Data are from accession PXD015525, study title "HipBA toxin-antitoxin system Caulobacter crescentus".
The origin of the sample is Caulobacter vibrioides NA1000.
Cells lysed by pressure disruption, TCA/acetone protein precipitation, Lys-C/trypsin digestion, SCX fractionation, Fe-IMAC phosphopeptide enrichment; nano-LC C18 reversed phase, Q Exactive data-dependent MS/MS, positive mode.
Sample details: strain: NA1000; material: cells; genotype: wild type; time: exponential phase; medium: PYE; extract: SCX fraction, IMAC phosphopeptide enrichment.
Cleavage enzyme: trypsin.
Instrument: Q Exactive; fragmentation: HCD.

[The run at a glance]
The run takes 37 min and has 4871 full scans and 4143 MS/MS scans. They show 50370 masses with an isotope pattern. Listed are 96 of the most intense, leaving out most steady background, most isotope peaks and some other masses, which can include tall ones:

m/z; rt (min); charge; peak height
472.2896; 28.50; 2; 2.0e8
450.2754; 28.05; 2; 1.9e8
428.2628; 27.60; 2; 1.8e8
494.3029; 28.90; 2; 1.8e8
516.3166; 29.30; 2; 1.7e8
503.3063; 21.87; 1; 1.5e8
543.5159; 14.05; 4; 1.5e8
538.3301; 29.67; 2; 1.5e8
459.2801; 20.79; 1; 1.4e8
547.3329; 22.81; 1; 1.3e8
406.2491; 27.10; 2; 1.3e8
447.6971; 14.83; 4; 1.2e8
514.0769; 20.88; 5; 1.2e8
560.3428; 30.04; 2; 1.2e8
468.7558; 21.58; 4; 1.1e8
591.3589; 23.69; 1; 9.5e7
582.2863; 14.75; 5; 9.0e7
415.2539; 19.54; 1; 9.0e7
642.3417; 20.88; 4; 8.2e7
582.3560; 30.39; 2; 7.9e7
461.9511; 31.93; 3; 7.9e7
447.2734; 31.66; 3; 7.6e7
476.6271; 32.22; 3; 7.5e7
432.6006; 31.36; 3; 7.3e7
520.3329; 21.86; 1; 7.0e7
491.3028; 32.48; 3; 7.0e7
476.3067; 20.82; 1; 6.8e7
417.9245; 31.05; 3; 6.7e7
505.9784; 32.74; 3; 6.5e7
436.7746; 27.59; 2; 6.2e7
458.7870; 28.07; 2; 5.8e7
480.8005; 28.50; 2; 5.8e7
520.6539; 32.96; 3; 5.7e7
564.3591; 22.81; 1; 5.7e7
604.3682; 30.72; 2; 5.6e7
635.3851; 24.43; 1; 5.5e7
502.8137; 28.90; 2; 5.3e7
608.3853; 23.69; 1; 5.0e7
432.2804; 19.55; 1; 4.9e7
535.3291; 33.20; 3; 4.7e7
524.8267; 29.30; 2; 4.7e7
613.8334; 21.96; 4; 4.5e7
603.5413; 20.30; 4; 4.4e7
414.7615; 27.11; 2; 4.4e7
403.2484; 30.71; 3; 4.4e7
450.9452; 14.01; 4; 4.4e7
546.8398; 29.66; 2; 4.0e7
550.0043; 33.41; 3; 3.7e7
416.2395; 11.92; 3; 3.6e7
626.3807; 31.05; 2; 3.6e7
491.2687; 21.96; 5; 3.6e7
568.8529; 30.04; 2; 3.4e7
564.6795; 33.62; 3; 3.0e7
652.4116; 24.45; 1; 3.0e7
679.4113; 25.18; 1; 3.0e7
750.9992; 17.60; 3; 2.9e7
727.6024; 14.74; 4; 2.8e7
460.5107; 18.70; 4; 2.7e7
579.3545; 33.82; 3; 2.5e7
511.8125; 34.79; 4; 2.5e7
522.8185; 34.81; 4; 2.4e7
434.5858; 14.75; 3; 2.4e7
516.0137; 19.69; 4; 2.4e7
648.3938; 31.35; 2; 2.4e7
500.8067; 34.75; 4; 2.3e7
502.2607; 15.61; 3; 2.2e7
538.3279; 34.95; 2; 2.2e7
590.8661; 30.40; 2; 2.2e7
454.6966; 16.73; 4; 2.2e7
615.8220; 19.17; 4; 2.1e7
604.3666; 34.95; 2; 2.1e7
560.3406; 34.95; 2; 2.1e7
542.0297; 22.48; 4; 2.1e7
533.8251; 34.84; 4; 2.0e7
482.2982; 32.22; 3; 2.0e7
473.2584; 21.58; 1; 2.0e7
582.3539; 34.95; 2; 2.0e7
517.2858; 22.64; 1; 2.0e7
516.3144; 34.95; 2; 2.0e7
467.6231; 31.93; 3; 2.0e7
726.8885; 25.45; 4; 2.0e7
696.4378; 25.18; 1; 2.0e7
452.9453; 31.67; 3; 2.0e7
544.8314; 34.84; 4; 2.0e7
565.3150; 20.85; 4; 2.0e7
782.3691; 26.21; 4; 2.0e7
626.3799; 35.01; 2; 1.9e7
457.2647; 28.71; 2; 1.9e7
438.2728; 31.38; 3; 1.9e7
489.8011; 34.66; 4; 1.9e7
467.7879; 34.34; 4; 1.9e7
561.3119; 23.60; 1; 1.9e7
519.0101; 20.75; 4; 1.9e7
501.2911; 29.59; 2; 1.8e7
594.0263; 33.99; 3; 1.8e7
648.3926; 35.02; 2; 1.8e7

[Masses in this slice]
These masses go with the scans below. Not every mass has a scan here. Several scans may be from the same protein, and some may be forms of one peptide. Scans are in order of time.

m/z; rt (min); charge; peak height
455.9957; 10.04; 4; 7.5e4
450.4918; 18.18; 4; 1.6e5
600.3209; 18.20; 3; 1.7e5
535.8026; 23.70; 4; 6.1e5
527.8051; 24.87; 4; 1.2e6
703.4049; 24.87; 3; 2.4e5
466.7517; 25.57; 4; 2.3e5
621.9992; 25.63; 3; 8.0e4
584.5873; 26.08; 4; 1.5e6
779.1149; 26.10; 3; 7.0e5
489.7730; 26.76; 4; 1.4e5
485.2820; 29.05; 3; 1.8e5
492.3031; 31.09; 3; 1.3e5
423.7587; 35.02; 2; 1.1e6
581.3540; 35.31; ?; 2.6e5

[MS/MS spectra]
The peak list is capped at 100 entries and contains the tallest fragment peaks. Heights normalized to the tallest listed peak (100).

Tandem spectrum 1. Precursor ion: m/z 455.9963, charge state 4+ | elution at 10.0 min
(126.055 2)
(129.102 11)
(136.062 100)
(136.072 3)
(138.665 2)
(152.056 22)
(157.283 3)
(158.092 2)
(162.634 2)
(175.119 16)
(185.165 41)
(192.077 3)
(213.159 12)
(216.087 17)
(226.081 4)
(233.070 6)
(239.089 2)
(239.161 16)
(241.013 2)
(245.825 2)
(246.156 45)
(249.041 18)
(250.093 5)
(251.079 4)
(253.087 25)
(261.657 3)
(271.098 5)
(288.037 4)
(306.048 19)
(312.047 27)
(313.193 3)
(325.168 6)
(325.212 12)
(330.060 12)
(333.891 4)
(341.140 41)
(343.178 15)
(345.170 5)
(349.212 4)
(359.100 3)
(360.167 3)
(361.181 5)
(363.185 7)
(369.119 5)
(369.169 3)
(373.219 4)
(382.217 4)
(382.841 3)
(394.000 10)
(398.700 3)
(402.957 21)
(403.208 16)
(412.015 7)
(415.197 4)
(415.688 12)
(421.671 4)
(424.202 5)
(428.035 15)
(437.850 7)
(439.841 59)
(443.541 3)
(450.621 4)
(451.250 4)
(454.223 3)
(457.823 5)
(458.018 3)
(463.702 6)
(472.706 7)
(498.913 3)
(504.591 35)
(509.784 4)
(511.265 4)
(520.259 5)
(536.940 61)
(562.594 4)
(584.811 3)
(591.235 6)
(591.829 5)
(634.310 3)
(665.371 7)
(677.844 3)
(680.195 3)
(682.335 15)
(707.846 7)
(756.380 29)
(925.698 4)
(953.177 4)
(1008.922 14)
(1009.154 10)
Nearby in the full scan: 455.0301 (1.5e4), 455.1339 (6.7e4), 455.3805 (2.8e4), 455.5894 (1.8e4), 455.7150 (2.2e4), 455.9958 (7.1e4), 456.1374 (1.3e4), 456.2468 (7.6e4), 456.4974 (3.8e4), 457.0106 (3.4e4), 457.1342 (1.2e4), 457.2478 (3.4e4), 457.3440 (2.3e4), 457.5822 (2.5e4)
First choice: VLPPARKPDQKDDDAR (confidence 99%)
From: histidine kinase (chvG, A0A0H3C4S8)
Annotated peaks: 175.119 [y1], 246.156 [y2], 361.181 [y3], 591.235 [y5], 360.167 [y6++], 424.202 [y7++], 707.846 [y12++], 756.380 [y13++], 504.591 [y13+++], 536.940 [y14+++], 402.957 [y14++++], 213.159 [b2], 158.092 [y1-NH3], 415.197 [y7-H2O++], 415.688 [y7-NH3++], 472.706 [y8-H2O++], 185.165 [a2], 665.371 [int(PARKPD)], 403.208 [y14++++ isotope]

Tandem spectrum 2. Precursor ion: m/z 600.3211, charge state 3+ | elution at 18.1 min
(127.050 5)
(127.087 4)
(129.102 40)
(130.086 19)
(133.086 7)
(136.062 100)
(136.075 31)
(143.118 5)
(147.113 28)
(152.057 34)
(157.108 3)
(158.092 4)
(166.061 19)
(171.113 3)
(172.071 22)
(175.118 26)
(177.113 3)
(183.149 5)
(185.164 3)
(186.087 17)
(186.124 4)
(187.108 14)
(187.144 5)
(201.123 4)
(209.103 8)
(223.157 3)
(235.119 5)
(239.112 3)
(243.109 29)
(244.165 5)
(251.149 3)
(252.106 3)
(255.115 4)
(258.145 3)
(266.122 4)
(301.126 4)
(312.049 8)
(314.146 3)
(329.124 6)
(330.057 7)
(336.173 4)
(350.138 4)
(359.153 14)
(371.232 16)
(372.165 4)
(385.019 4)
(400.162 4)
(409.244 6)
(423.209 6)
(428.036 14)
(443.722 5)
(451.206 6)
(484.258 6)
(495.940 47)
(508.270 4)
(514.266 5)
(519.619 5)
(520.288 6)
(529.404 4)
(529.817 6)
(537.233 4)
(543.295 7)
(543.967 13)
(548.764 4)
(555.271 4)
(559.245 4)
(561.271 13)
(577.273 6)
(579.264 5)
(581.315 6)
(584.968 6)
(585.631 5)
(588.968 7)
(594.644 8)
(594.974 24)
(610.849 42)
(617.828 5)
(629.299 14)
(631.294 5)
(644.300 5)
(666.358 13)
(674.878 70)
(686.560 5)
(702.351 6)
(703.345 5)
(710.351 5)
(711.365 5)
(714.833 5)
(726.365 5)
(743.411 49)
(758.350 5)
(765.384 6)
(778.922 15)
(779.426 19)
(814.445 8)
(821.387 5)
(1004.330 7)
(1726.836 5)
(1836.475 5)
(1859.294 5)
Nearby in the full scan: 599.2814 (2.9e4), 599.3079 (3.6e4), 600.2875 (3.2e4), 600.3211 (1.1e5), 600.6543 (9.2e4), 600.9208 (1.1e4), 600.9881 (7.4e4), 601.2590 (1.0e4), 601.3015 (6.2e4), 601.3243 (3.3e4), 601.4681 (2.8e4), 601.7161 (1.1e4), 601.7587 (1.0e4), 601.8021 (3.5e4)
First choice: GNAAHQYLFVNGRPVR (confidence 90%)
From: DNA mismatch repair protein MutL (mutL, B8H173)
Annotated peaks: 175.118 [y1], 186.124 [y3++], 610.849 [y10++], 674.878 [y11++], 743.411 [y12++], 778.922 [y13++], 519.619 [y13+++], 814.445 [y14++], 543.295 [y14+++], 581.315 [y15+++], 172.071 [b2], 243.109 [b3], 314.146 [b4], 451.206 [b5], 579.264 [b6], 157.108 [y1-H2O], 158.092 [y1-NH3], 423.209 [a5], 594.644 [precursor-NH3+++], 136.075 [Imm-Y], 779.426 [y13++ isotope]

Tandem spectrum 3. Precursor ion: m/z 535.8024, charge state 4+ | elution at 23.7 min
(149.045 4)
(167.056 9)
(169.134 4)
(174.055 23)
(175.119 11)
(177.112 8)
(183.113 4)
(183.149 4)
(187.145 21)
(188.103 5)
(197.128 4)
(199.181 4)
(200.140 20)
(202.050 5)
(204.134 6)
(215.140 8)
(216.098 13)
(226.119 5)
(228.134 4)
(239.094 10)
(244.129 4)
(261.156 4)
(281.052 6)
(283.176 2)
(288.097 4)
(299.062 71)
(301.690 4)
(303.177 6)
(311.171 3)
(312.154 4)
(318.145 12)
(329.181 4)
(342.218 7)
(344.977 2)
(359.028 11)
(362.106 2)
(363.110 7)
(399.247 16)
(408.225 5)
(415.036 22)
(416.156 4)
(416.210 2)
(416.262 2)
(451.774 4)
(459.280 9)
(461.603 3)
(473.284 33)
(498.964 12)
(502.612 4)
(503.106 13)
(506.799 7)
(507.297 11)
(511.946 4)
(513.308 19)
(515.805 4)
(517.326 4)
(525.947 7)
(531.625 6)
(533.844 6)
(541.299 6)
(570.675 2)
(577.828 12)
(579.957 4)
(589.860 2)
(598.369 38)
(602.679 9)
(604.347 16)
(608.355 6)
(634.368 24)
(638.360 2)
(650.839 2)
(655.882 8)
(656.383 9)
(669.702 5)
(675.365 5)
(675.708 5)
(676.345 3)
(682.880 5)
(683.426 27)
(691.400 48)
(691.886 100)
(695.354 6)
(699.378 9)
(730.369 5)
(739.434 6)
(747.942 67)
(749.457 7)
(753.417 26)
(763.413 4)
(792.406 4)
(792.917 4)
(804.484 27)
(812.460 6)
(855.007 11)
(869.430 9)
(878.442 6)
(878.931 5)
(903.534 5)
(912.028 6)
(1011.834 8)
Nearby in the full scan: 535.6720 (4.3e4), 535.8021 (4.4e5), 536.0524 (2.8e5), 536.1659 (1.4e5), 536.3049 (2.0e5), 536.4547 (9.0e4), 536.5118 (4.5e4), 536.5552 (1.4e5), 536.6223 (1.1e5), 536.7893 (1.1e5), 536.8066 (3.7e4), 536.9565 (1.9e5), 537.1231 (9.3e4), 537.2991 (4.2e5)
First choice: VW(diox)NTLLADERVKPIGLGAR (confidence 90%)
From: aminomethyltransferase (gcvT, A0A0H3CD57)
Annotated peaks: 175.119 [y1], 303.177 [y3], 416.262 [y4], 473.284 [y5], 683.426 [y7], 342.218 [y7++], 533.844 [y10++], 598.369 [y11++], 399.247 [y11+++], 655.882 [y12++], 691.400 [y13++], 747.942 [y14++], 498.964 [y14+++], 804.484 [y15++], 855.007 [y16++], 912.028 [y17++], 608.355 [y17+++], 318.145 [b2], 589.860 [y11-NH3++], 682.880 [y13-NH3++], 739.434 [y14-NH3++], 228.134 [int(GLG)], 311.171 [int(NTL-H2O)], 329.181 [int(NTL)], 656.383 [y12++ isotope]

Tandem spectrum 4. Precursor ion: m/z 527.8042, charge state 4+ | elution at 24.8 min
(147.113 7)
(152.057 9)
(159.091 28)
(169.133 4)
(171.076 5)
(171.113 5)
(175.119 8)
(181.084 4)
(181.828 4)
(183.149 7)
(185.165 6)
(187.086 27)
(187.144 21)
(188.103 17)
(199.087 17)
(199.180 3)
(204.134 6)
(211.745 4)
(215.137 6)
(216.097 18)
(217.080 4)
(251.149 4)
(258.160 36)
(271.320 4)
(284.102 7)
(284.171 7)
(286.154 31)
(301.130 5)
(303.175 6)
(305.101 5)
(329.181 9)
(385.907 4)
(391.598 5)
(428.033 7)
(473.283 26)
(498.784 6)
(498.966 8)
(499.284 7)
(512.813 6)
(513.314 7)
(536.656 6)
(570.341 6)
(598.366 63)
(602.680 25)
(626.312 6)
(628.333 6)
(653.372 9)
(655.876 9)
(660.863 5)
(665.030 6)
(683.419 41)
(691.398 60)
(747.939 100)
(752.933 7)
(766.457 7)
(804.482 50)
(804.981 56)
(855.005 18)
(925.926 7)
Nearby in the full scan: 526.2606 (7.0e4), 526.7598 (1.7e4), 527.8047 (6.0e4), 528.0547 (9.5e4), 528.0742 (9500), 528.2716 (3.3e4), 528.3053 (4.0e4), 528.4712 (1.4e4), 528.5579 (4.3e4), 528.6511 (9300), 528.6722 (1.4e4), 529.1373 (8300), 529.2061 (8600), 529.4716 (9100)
Compared with scan 3, this peptide measures about 31.99 Da lighter. Recurring here: scan 3's y7, y11++, y12++, y13++, y14++, y14+++, y15++ and y16++. Moved by the same mass: scan 3's b2 to 286.154.
First choice: VWNTLLADERVKPIGLGAR (confidence 99%)
From: aminomethyltransferase (gcvT, A0A0H3CD57)
Annotated peaks: 175.119 [y1], 303.175 [y3], 473.283 [y5], 683.419 [y7], 598.366 [y11++], 655.876 [y12++], 691.398 [y13++], 747.939 [y14++], 498.966 [y14+++], 804.482 [y15++], 536.656 [y15+++], 855.005 [y16++], 570.341 [y16+++], 286.154 [b2], 602.680 [b16+++], 258.160 [a2], 171.113 [int(IG)], 187.144 [int(TL-CO)], 188.103 [int(NT-CO)], 215.137 [int(TL)], 216.097 [int(NT)], 301.130 [int(WN)], 329.181 [int(NTL)], 513.314 [int(ERVK)], 159.091 [Imm-W], 804.981 [y15++ isotope]

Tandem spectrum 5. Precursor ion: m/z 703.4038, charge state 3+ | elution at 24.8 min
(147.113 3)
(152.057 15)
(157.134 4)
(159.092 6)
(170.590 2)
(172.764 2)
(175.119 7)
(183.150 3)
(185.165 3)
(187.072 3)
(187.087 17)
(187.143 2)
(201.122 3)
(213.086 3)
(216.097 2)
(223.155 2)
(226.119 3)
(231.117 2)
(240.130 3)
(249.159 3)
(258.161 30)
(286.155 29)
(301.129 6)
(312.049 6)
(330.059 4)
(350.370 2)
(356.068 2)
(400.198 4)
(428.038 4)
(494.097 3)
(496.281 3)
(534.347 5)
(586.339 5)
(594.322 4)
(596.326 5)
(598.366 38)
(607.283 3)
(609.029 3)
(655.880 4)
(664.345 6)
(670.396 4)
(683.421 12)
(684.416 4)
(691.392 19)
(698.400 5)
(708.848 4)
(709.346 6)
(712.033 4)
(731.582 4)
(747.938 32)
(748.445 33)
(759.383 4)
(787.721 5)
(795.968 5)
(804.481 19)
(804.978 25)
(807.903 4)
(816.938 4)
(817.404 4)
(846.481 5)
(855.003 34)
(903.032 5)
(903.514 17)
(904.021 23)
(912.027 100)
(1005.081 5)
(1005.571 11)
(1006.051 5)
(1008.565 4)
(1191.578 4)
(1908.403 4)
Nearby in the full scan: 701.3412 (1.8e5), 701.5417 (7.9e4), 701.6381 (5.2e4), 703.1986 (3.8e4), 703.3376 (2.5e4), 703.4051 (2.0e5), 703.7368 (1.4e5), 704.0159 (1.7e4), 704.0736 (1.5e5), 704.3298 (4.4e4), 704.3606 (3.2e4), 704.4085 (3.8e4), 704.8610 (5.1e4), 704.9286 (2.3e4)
Same neutral mass as scan 4, in a different charge state and at about the same time. Shared peaks include scan 4's y1, y7, y11++, y12++, y13++, y14++, y15++ and y16++.
First choice: VWNTLLADERVKPIGLGAR (confidence 99%)
From: aminomethyltransferase (gcvT, A0A0H3CD57)
Annotated peaks: 175.119 [y1], 683.421 [y7], 598.366 [y11++], 655.880 [y12++], 691.392 [y13++], 747.938 [y14++], 804.481 [y15++], 855.003 [y16++], 912.027 [y17++], 286.155 [b2], 400.198 [b3], 903.514 [b16++], 795.968 [y15-NH3++], 903.032 [y17-H2O++], 596.326 [b5-H2O], 258.161 [a2], 187.072 [int(AD)], 216.097 [int(NT)], 301.129 [int(WN)], 159.092 [Imm-W], 748.445 [y14++ isotope], 804.978 [y15++ isotope], 904.021 [b16++ isotope]

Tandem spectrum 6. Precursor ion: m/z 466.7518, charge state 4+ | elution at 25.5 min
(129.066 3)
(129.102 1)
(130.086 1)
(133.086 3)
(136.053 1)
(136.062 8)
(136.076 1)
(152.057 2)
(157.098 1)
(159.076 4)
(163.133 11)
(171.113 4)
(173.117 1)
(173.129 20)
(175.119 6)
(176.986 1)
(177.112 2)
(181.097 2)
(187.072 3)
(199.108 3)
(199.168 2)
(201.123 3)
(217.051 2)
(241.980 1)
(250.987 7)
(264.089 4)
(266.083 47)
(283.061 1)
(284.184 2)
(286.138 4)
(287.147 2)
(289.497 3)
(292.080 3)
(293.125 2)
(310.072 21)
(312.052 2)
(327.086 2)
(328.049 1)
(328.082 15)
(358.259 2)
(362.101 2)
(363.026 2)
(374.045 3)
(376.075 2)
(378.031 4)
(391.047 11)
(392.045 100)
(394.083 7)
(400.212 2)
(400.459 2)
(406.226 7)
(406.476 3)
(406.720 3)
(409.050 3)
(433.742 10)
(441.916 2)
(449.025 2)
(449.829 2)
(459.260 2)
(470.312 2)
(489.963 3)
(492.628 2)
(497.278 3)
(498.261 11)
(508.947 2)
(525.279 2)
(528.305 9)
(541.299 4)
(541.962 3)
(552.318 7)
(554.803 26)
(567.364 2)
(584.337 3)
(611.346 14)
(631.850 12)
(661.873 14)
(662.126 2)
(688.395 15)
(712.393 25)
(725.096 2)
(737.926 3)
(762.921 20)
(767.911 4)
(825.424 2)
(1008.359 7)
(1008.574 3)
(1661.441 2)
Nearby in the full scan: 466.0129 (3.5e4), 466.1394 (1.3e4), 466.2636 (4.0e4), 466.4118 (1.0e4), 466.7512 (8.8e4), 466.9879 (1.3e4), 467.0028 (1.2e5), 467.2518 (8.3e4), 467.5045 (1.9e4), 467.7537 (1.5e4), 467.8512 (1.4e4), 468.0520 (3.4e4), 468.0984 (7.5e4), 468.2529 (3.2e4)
First choice: GANPTTTLLEHLRGPMR (confidence 99%)
From: Xanthine dehydrogenase small subunit (CCNA_02702, A0A0H3CB95)
Annotated peaks: 175.119 [y1], 433.742 [y7++], 289.497 [y7+++], 498.261 [y8++], 554.803 [y9++], 611.346 [y10++], 661.873 [y11++], 712.393 [y12++], 762.921 [y13++], 508.947 [y13+++], 541.299 [y14+++], 406.226 [y14++++], 129.066 [b2], 406.476 [y14++++ isotope]

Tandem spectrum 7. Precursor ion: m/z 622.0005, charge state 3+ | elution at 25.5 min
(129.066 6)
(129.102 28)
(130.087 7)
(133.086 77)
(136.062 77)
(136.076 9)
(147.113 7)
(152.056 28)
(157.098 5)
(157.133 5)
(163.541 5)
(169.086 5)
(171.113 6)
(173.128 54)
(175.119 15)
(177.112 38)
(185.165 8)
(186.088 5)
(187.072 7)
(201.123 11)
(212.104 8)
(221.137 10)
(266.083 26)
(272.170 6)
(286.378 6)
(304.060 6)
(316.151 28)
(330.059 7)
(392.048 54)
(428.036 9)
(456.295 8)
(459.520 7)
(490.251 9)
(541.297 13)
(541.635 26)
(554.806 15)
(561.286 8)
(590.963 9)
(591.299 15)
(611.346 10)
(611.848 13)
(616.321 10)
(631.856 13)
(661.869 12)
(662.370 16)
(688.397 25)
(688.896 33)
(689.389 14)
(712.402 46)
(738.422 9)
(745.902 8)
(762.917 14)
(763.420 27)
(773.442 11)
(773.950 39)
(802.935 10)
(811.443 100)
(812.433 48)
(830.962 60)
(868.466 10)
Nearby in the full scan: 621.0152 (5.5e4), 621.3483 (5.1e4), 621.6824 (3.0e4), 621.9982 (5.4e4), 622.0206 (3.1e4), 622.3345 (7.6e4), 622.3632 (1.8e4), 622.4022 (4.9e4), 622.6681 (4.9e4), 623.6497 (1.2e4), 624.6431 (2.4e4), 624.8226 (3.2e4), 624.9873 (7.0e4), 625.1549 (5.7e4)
Same neutral mass as scan 6, in a different charge state and at about the same time. The peaks in common include scan 6's b2, y1, y9++, y10++, y11++, y12++, y13++ and y14+++.
First choice: GANPTTTLLEHLRGPMR (confidence 99%)
From: Xanthine dehydrogenase small subunit (CCNA_02702, A0A0H3CB95)
Annotated peaks: 175.119 [y1], 554.806 [y9++], 611.346 [y10++], 661.869 [y11++], 712.402 [y12++], 762.917 [y13++], 811.443 [y14++], 541.297 [y14+++], 868.466 [y15++], 129.066 [b2], 802.935 [y14-NH3++], 616.321 [precursor-NH3+++], 611.848 [y10++ isotope], 662.370 [y11++ isotope]

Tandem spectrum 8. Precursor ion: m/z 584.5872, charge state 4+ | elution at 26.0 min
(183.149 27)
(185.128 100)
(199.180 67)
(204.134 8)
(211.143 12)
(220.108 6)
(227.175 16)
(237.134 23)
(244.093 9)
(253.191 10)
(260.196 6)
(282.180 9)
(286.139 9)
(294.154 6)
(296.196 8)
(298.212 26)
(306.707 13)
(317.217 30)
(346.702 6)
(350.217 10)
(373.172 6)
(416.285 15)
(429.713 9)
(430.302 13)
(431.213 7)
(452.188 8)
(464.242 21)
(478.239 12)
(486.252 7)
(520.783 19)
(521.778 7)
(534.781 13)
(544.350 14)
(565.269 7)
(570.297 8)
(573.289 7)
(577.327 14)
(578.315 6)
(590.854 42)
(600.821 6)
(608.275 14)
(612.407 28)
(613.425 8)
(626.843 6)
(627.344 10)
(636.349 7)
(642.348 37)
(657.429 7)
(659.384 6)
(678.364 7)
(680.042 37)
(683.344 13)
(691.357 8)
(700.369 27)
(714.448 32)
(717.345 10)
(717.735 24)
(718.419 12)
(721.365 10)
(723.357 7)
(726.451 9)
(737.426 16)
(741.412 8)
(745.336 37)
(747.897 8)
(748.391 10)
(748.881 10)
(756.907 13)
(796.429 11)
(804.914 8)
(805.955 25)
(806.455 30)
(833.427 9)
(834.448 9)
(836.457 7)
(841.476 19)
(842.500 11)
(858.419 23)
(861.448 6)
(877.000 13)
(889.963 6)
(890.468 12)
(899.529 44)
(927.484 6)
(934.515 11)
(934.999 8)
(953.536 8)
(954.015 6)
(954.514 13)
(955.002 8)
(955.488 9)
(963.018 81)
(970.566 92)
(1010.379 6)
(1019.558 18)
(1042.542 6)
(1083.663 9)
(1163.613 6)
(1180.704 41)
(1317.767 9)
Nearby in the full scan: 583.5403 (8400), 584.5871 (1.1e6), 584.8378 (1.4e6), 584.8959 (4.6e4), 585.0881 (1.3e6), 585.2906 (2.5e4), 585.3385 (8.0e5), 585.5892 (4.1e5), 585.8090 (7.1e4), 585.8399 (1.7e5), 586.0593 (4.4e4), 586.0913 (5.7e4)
First choice: LALIGDAAHGVHPIAGQGLNLGLK (confidence 99%)
From: 2-polyprenyl-6-methoxyphenol hydroxylase (CCNA_00106, A0A0H3C4H9)
Annotated peaks: 260.196 [y2], 317.217 [y3], 430.302 [y4], 544.350 [y5], 657.429 [y6], 714.448 [y7], 842.500 [y8], 899.529 [y9], 970.566 [y10], 1180.704 [y12], 590.854 [y12++], 1317.767 [y13], 659.384 [y13++], 737.426 [y15++], 805.955 [y16++], 841.476 [y17++], 877.000 [y18++], 934.515 [y19++], 963.018 [y20++], 642.348 [y20+++], 1019.558 [y21++], 680.042 [y21+++], 717.735 [y22+++], 741.412 [y23+++], 185.128 [b2], 298.212 [b3], 578.315 [b12++], 626.843 [b13++], 954.015 [y20-H2O++], 954.514 [y20-NH3++], 183.149 [int(PI-CO)], 199.180 [int(LI-CO)], 211.143 [int(PI)], 227.175 [int(LI)], 237.134 [int(VH)], 244.093 [int(GDA)], 282.180 [int(PIA)], 286.139 [int(IGD)], 294.154 [int(HGV)], 431.213 [int(HGVH)], 627.344 [b13++ isotope], 806.455 [y16++ isotope]

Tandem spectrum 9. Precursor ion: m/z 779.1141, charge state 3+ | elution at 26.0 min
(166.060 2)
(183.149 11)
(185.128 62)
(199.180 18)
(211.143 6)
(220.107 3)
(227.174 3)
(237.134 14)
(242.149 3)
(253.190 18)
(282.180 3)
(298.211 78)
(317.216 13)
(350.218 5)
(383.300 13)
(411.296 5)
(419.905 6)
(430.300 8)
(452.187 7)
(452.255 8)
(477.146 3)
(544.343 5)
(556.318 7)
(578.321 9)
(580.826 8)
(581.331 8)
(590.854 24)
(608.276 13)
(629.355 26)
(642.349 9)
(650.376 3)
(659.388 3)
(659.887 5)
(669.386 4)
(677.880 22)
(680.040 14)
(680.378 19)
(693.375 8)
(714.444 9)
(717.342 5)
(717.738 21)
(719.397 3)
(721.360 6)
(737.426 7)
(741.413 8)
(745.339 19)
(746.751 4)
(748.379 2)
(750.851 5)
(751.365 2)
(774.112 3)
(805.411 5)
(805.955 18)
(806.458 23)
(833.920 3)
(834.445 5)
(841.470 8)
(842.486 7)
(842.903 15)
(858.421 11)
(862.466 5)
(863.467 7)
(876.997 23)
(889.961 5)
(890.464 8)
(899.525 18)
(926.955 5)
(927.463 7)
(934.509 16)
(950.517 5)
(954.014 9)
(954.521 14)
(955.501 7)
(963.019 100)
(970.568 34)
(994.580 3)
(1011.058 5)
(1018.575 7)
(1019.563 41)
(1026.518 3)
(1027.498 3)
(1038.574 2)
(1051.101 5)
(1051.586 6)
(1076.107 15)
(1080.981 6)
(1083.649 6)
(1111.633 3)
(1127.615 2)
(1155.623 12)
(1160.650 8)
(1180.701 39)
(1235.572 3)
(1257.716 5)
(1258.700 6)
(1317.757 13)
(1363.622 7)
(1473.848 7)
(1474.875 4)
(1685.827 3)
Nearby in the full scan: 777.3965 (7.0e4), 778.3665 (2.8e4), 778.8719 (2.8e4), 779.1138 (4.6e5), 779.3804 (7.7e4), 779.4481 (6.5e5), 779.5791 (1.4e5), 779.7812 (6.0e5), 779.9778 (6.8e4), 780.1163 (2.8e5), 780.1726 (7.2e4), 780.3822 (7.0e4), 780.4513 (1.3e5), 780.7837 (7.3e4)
Same neutral mass as scan 8, at another charge and at about the same time. Recurring here: that scan's y17++, y18++, y19++, y20++, y21++, y21+++, y22+++ and y23+++.
First choice: LALIGDAAHGVHPIAGQGLNLGLK (confidence 99%)
From: 2-polyprenyl-6-methoxyphenol hydroxylase (CCNA_00106, A0A0H3C4H9)
Annotated peaks: 317.216 [y3], 430.300 [y4], 544.343 [y5], 714.444 [y7], 899.525 [y9], 970.568 [y10], 1083.649 [y11], 1180.701 [y12], 590.854 [y12++], 1317.757 [y13], 659.388 [y13++], 1473.848 [y15], 737.426 [y15++], 805.955 [y16++], 841.470 [y17++], 876.997 [y18++], 934.509 [y19++], 963.019 [y20++], 1019.563 [y21++], 680.040 [y21+++], 1076.107 [y22++], 717.738 [y22+++], 1111.633 [y23++], 741.413 [y23+++], 185.128 [b2], 298.211 [b3], 411.296 [b4], 862.466 [b9], 1018.575 [b11], 1155.623 [b12], 578.321 [b12++], 1038.574 [b22++], 954.014 [y20-H2O++], 954.521 [y20-NH3++], 1011.058 [y21-NH3++], 383.300 [a4], 183.149 [int(PI-CO)], 199.180 [int(LI-CO)], 211.143 [int(PI)], 227.174 [int(LI)], 237.134 [int(VH)], 242.149 [int(IAG)], 282.180 [int(PIA)], 680.378 [y21+++ isotope], 806.458 [y16++ isotope]

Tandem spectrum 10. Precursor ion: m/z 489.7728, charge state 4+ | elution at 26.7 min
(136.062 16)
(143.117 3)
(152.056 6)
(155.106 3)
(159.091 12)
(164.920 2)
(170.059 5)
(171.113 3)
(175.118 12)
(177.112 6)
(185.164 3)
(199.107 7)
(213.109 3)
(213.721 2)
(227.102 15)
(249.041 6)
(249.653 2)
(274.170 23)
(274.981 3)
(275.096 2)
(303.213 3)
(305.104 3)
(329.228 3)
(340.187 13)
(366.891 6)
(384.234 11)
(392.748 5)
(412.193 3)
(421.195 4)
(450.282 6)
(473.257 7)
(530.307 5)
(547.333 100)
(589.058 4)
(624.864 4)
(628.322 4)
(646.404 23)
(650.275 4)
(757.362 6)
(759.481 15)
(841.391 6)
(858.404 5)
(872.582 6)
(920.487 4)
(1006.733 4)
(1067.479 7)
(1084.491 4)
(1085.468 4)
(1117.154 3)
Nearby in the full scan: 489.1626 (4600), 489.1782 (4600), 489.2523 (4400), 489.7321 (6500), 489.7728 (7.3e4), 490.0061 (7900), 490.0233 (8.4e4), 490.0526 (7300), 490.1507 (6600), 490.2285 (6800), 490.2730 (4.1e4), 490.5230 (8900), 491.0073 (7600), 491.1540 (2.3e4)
First choice: WGRLDETPELIVPFKR (confidence 99%)
From: RNA pyrophosphohydrolase (rppH, B8H5H3)
Annotated peaks: 175.118 [y1], 303.213 [y2], 450.282 [y3], 547.333 [y4], 274.170 [y4++], 646.404 [y5], 759.481 [y6], 872.582 [y7], 366.891 [y9+++], 628.322 [b5], 757.362 [b6], 858.404 [b7], 1084.491 [b9], 530.307 [y4-NH3], 841.391 [b7-NH3], 421.195 [b7-NH3++], 1067.479 [b9-NH3], 171.113 [int(TP-CO)], 199.107 [int(TP)], 227.102 [int(PE)], 340.187 [int(PEL)], 159.091 [Imm-W]

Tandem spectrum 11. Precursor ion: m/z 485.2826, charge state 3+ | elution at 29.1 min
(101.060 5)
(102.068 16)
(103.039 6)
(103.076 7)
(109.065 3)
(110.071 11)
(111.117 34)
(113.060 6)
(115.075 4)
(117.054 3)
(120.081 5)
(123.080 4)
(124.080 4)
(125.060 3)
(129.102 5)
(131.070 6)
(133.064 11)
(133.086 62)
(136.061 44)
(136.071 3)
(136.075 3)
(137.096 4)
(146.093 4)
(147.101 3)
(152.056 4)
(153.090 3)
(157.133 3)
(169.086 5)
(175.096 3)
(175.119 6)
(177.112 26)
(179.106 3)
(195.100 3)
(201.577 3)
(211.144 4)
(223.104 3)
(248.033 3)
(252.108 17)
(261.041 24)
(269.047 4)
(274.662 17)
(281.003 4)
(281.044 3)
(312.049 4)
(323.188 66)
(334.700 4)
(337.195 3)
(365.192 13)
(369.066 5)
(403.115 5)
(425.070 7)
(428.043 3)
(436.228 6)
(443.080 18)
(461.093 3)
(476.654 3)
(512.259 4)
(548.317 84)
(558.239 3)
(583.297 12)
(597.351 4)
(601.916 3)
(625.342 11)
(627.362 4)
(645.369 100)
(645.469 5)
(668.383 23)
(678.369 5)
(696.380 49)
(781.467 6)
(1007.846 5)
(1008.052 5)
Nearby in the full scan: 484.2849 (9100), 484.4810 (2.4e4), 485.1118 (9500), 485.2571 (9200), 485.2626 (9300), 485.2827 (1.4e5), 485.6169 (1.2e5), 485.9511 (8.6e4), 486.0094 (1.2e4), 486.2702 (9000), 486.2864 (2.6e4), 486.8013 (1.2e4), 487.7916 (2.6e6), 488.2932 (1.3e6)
First choice: GGHLFLALPPLYR (confidence 99%)
From: DNA topoisomerase 4 subunit B (parE, O54479)
Annotated peaks: 175.119 [y1], 548.317 [y4], 274.662 [y4++], 645.369 [y5], 323.188 [y5++], 252.108 [b3], 365.192 [b4], 512.259 [b5], 625.342 [b6], 696.380 [b7], 678.369 [b7-H2O], 337.195 [a4], 597.351 [a6], 668.383 [a7], 211.144 [int(LP)], 110.071 [Imm-H], 120.081 [Imm-F], 136.075 [Imm-Y]

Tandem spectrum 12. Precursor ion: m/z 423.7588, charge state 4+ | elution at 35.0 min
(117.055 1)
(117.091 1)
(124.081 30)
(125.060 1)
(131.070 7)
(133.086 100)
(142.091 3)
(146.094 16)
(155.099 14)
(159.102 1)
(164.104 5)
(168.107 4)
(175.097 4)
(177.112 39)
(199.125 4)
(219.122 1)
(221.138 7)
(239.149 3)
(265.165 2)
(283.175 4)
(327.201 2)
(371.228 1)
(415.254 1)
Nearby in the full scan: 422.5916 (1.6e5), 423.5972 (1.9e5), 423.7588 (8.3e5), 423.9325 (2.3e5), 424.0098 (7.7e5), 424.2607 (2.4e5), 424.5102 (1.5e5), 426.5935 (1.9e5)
First choice: no reliable match

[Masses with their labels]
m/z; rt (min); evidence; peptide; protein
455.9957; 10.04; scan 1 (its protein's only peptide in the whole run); VLPPARKPDQKDDDAR; chvG (rests on one peptide)
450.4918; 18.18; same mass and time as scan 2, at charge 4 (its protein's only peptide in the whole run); GNAAHQYLFVNGRPVR; mutL (rests on one peptide)
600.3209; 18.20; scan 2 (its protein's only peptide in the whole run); GNAAHQYLFVNGRPVR; mutL (rests on one peptide)
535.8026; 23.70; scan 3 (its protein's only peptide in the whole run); VW(diox)NTLLADERVKPIGLGAR; gcvT (rests on one peptide)
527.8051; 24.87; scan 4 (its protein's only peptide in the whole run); VWNTLLADERVKPIGLGAR; gcvT (rests on one peptide)
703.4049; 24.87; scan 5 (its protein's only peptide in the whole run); VWNTLLADERVKPIGLGAR; gcvT (rests on one peptide)
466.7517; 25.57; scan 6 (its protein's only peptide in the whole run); GANPTTTLLEHLRGPMR; Xanthine dehydrogenase small subunit (A0A0H3CB95) (rests on one peptide)
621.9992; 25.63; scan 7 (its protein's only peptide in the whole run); GANPTTTLLEHLRGPMR; Xanthine dehydrogenase small subunit (A0A0H3CB95) (rests on one peptide)
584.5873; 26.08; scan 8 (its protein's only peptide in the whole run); LALIGDAAHGVHPIAGQGLNLGLK; 2-polyprenyl-6-methoxyphenol hydroxylase (A0A0H3C4H9) (rests on one peptide)
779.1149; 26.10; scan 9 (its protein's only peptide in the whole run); LALIGDAAHGVHPIAGQGLNLGLK; 2-polyprenyl-6-methoxyphenol hydroxylase (A0A0H3C4H9) (rests on one peptide)
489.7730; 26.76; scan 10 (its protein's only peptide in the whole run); WGRLDETPELIVPFKR; rppH (rests on one peptide)
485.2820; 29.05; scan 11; GGHLFLALPPLYR; parE
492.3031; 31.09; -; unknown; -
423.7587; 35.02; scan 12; unknown; -
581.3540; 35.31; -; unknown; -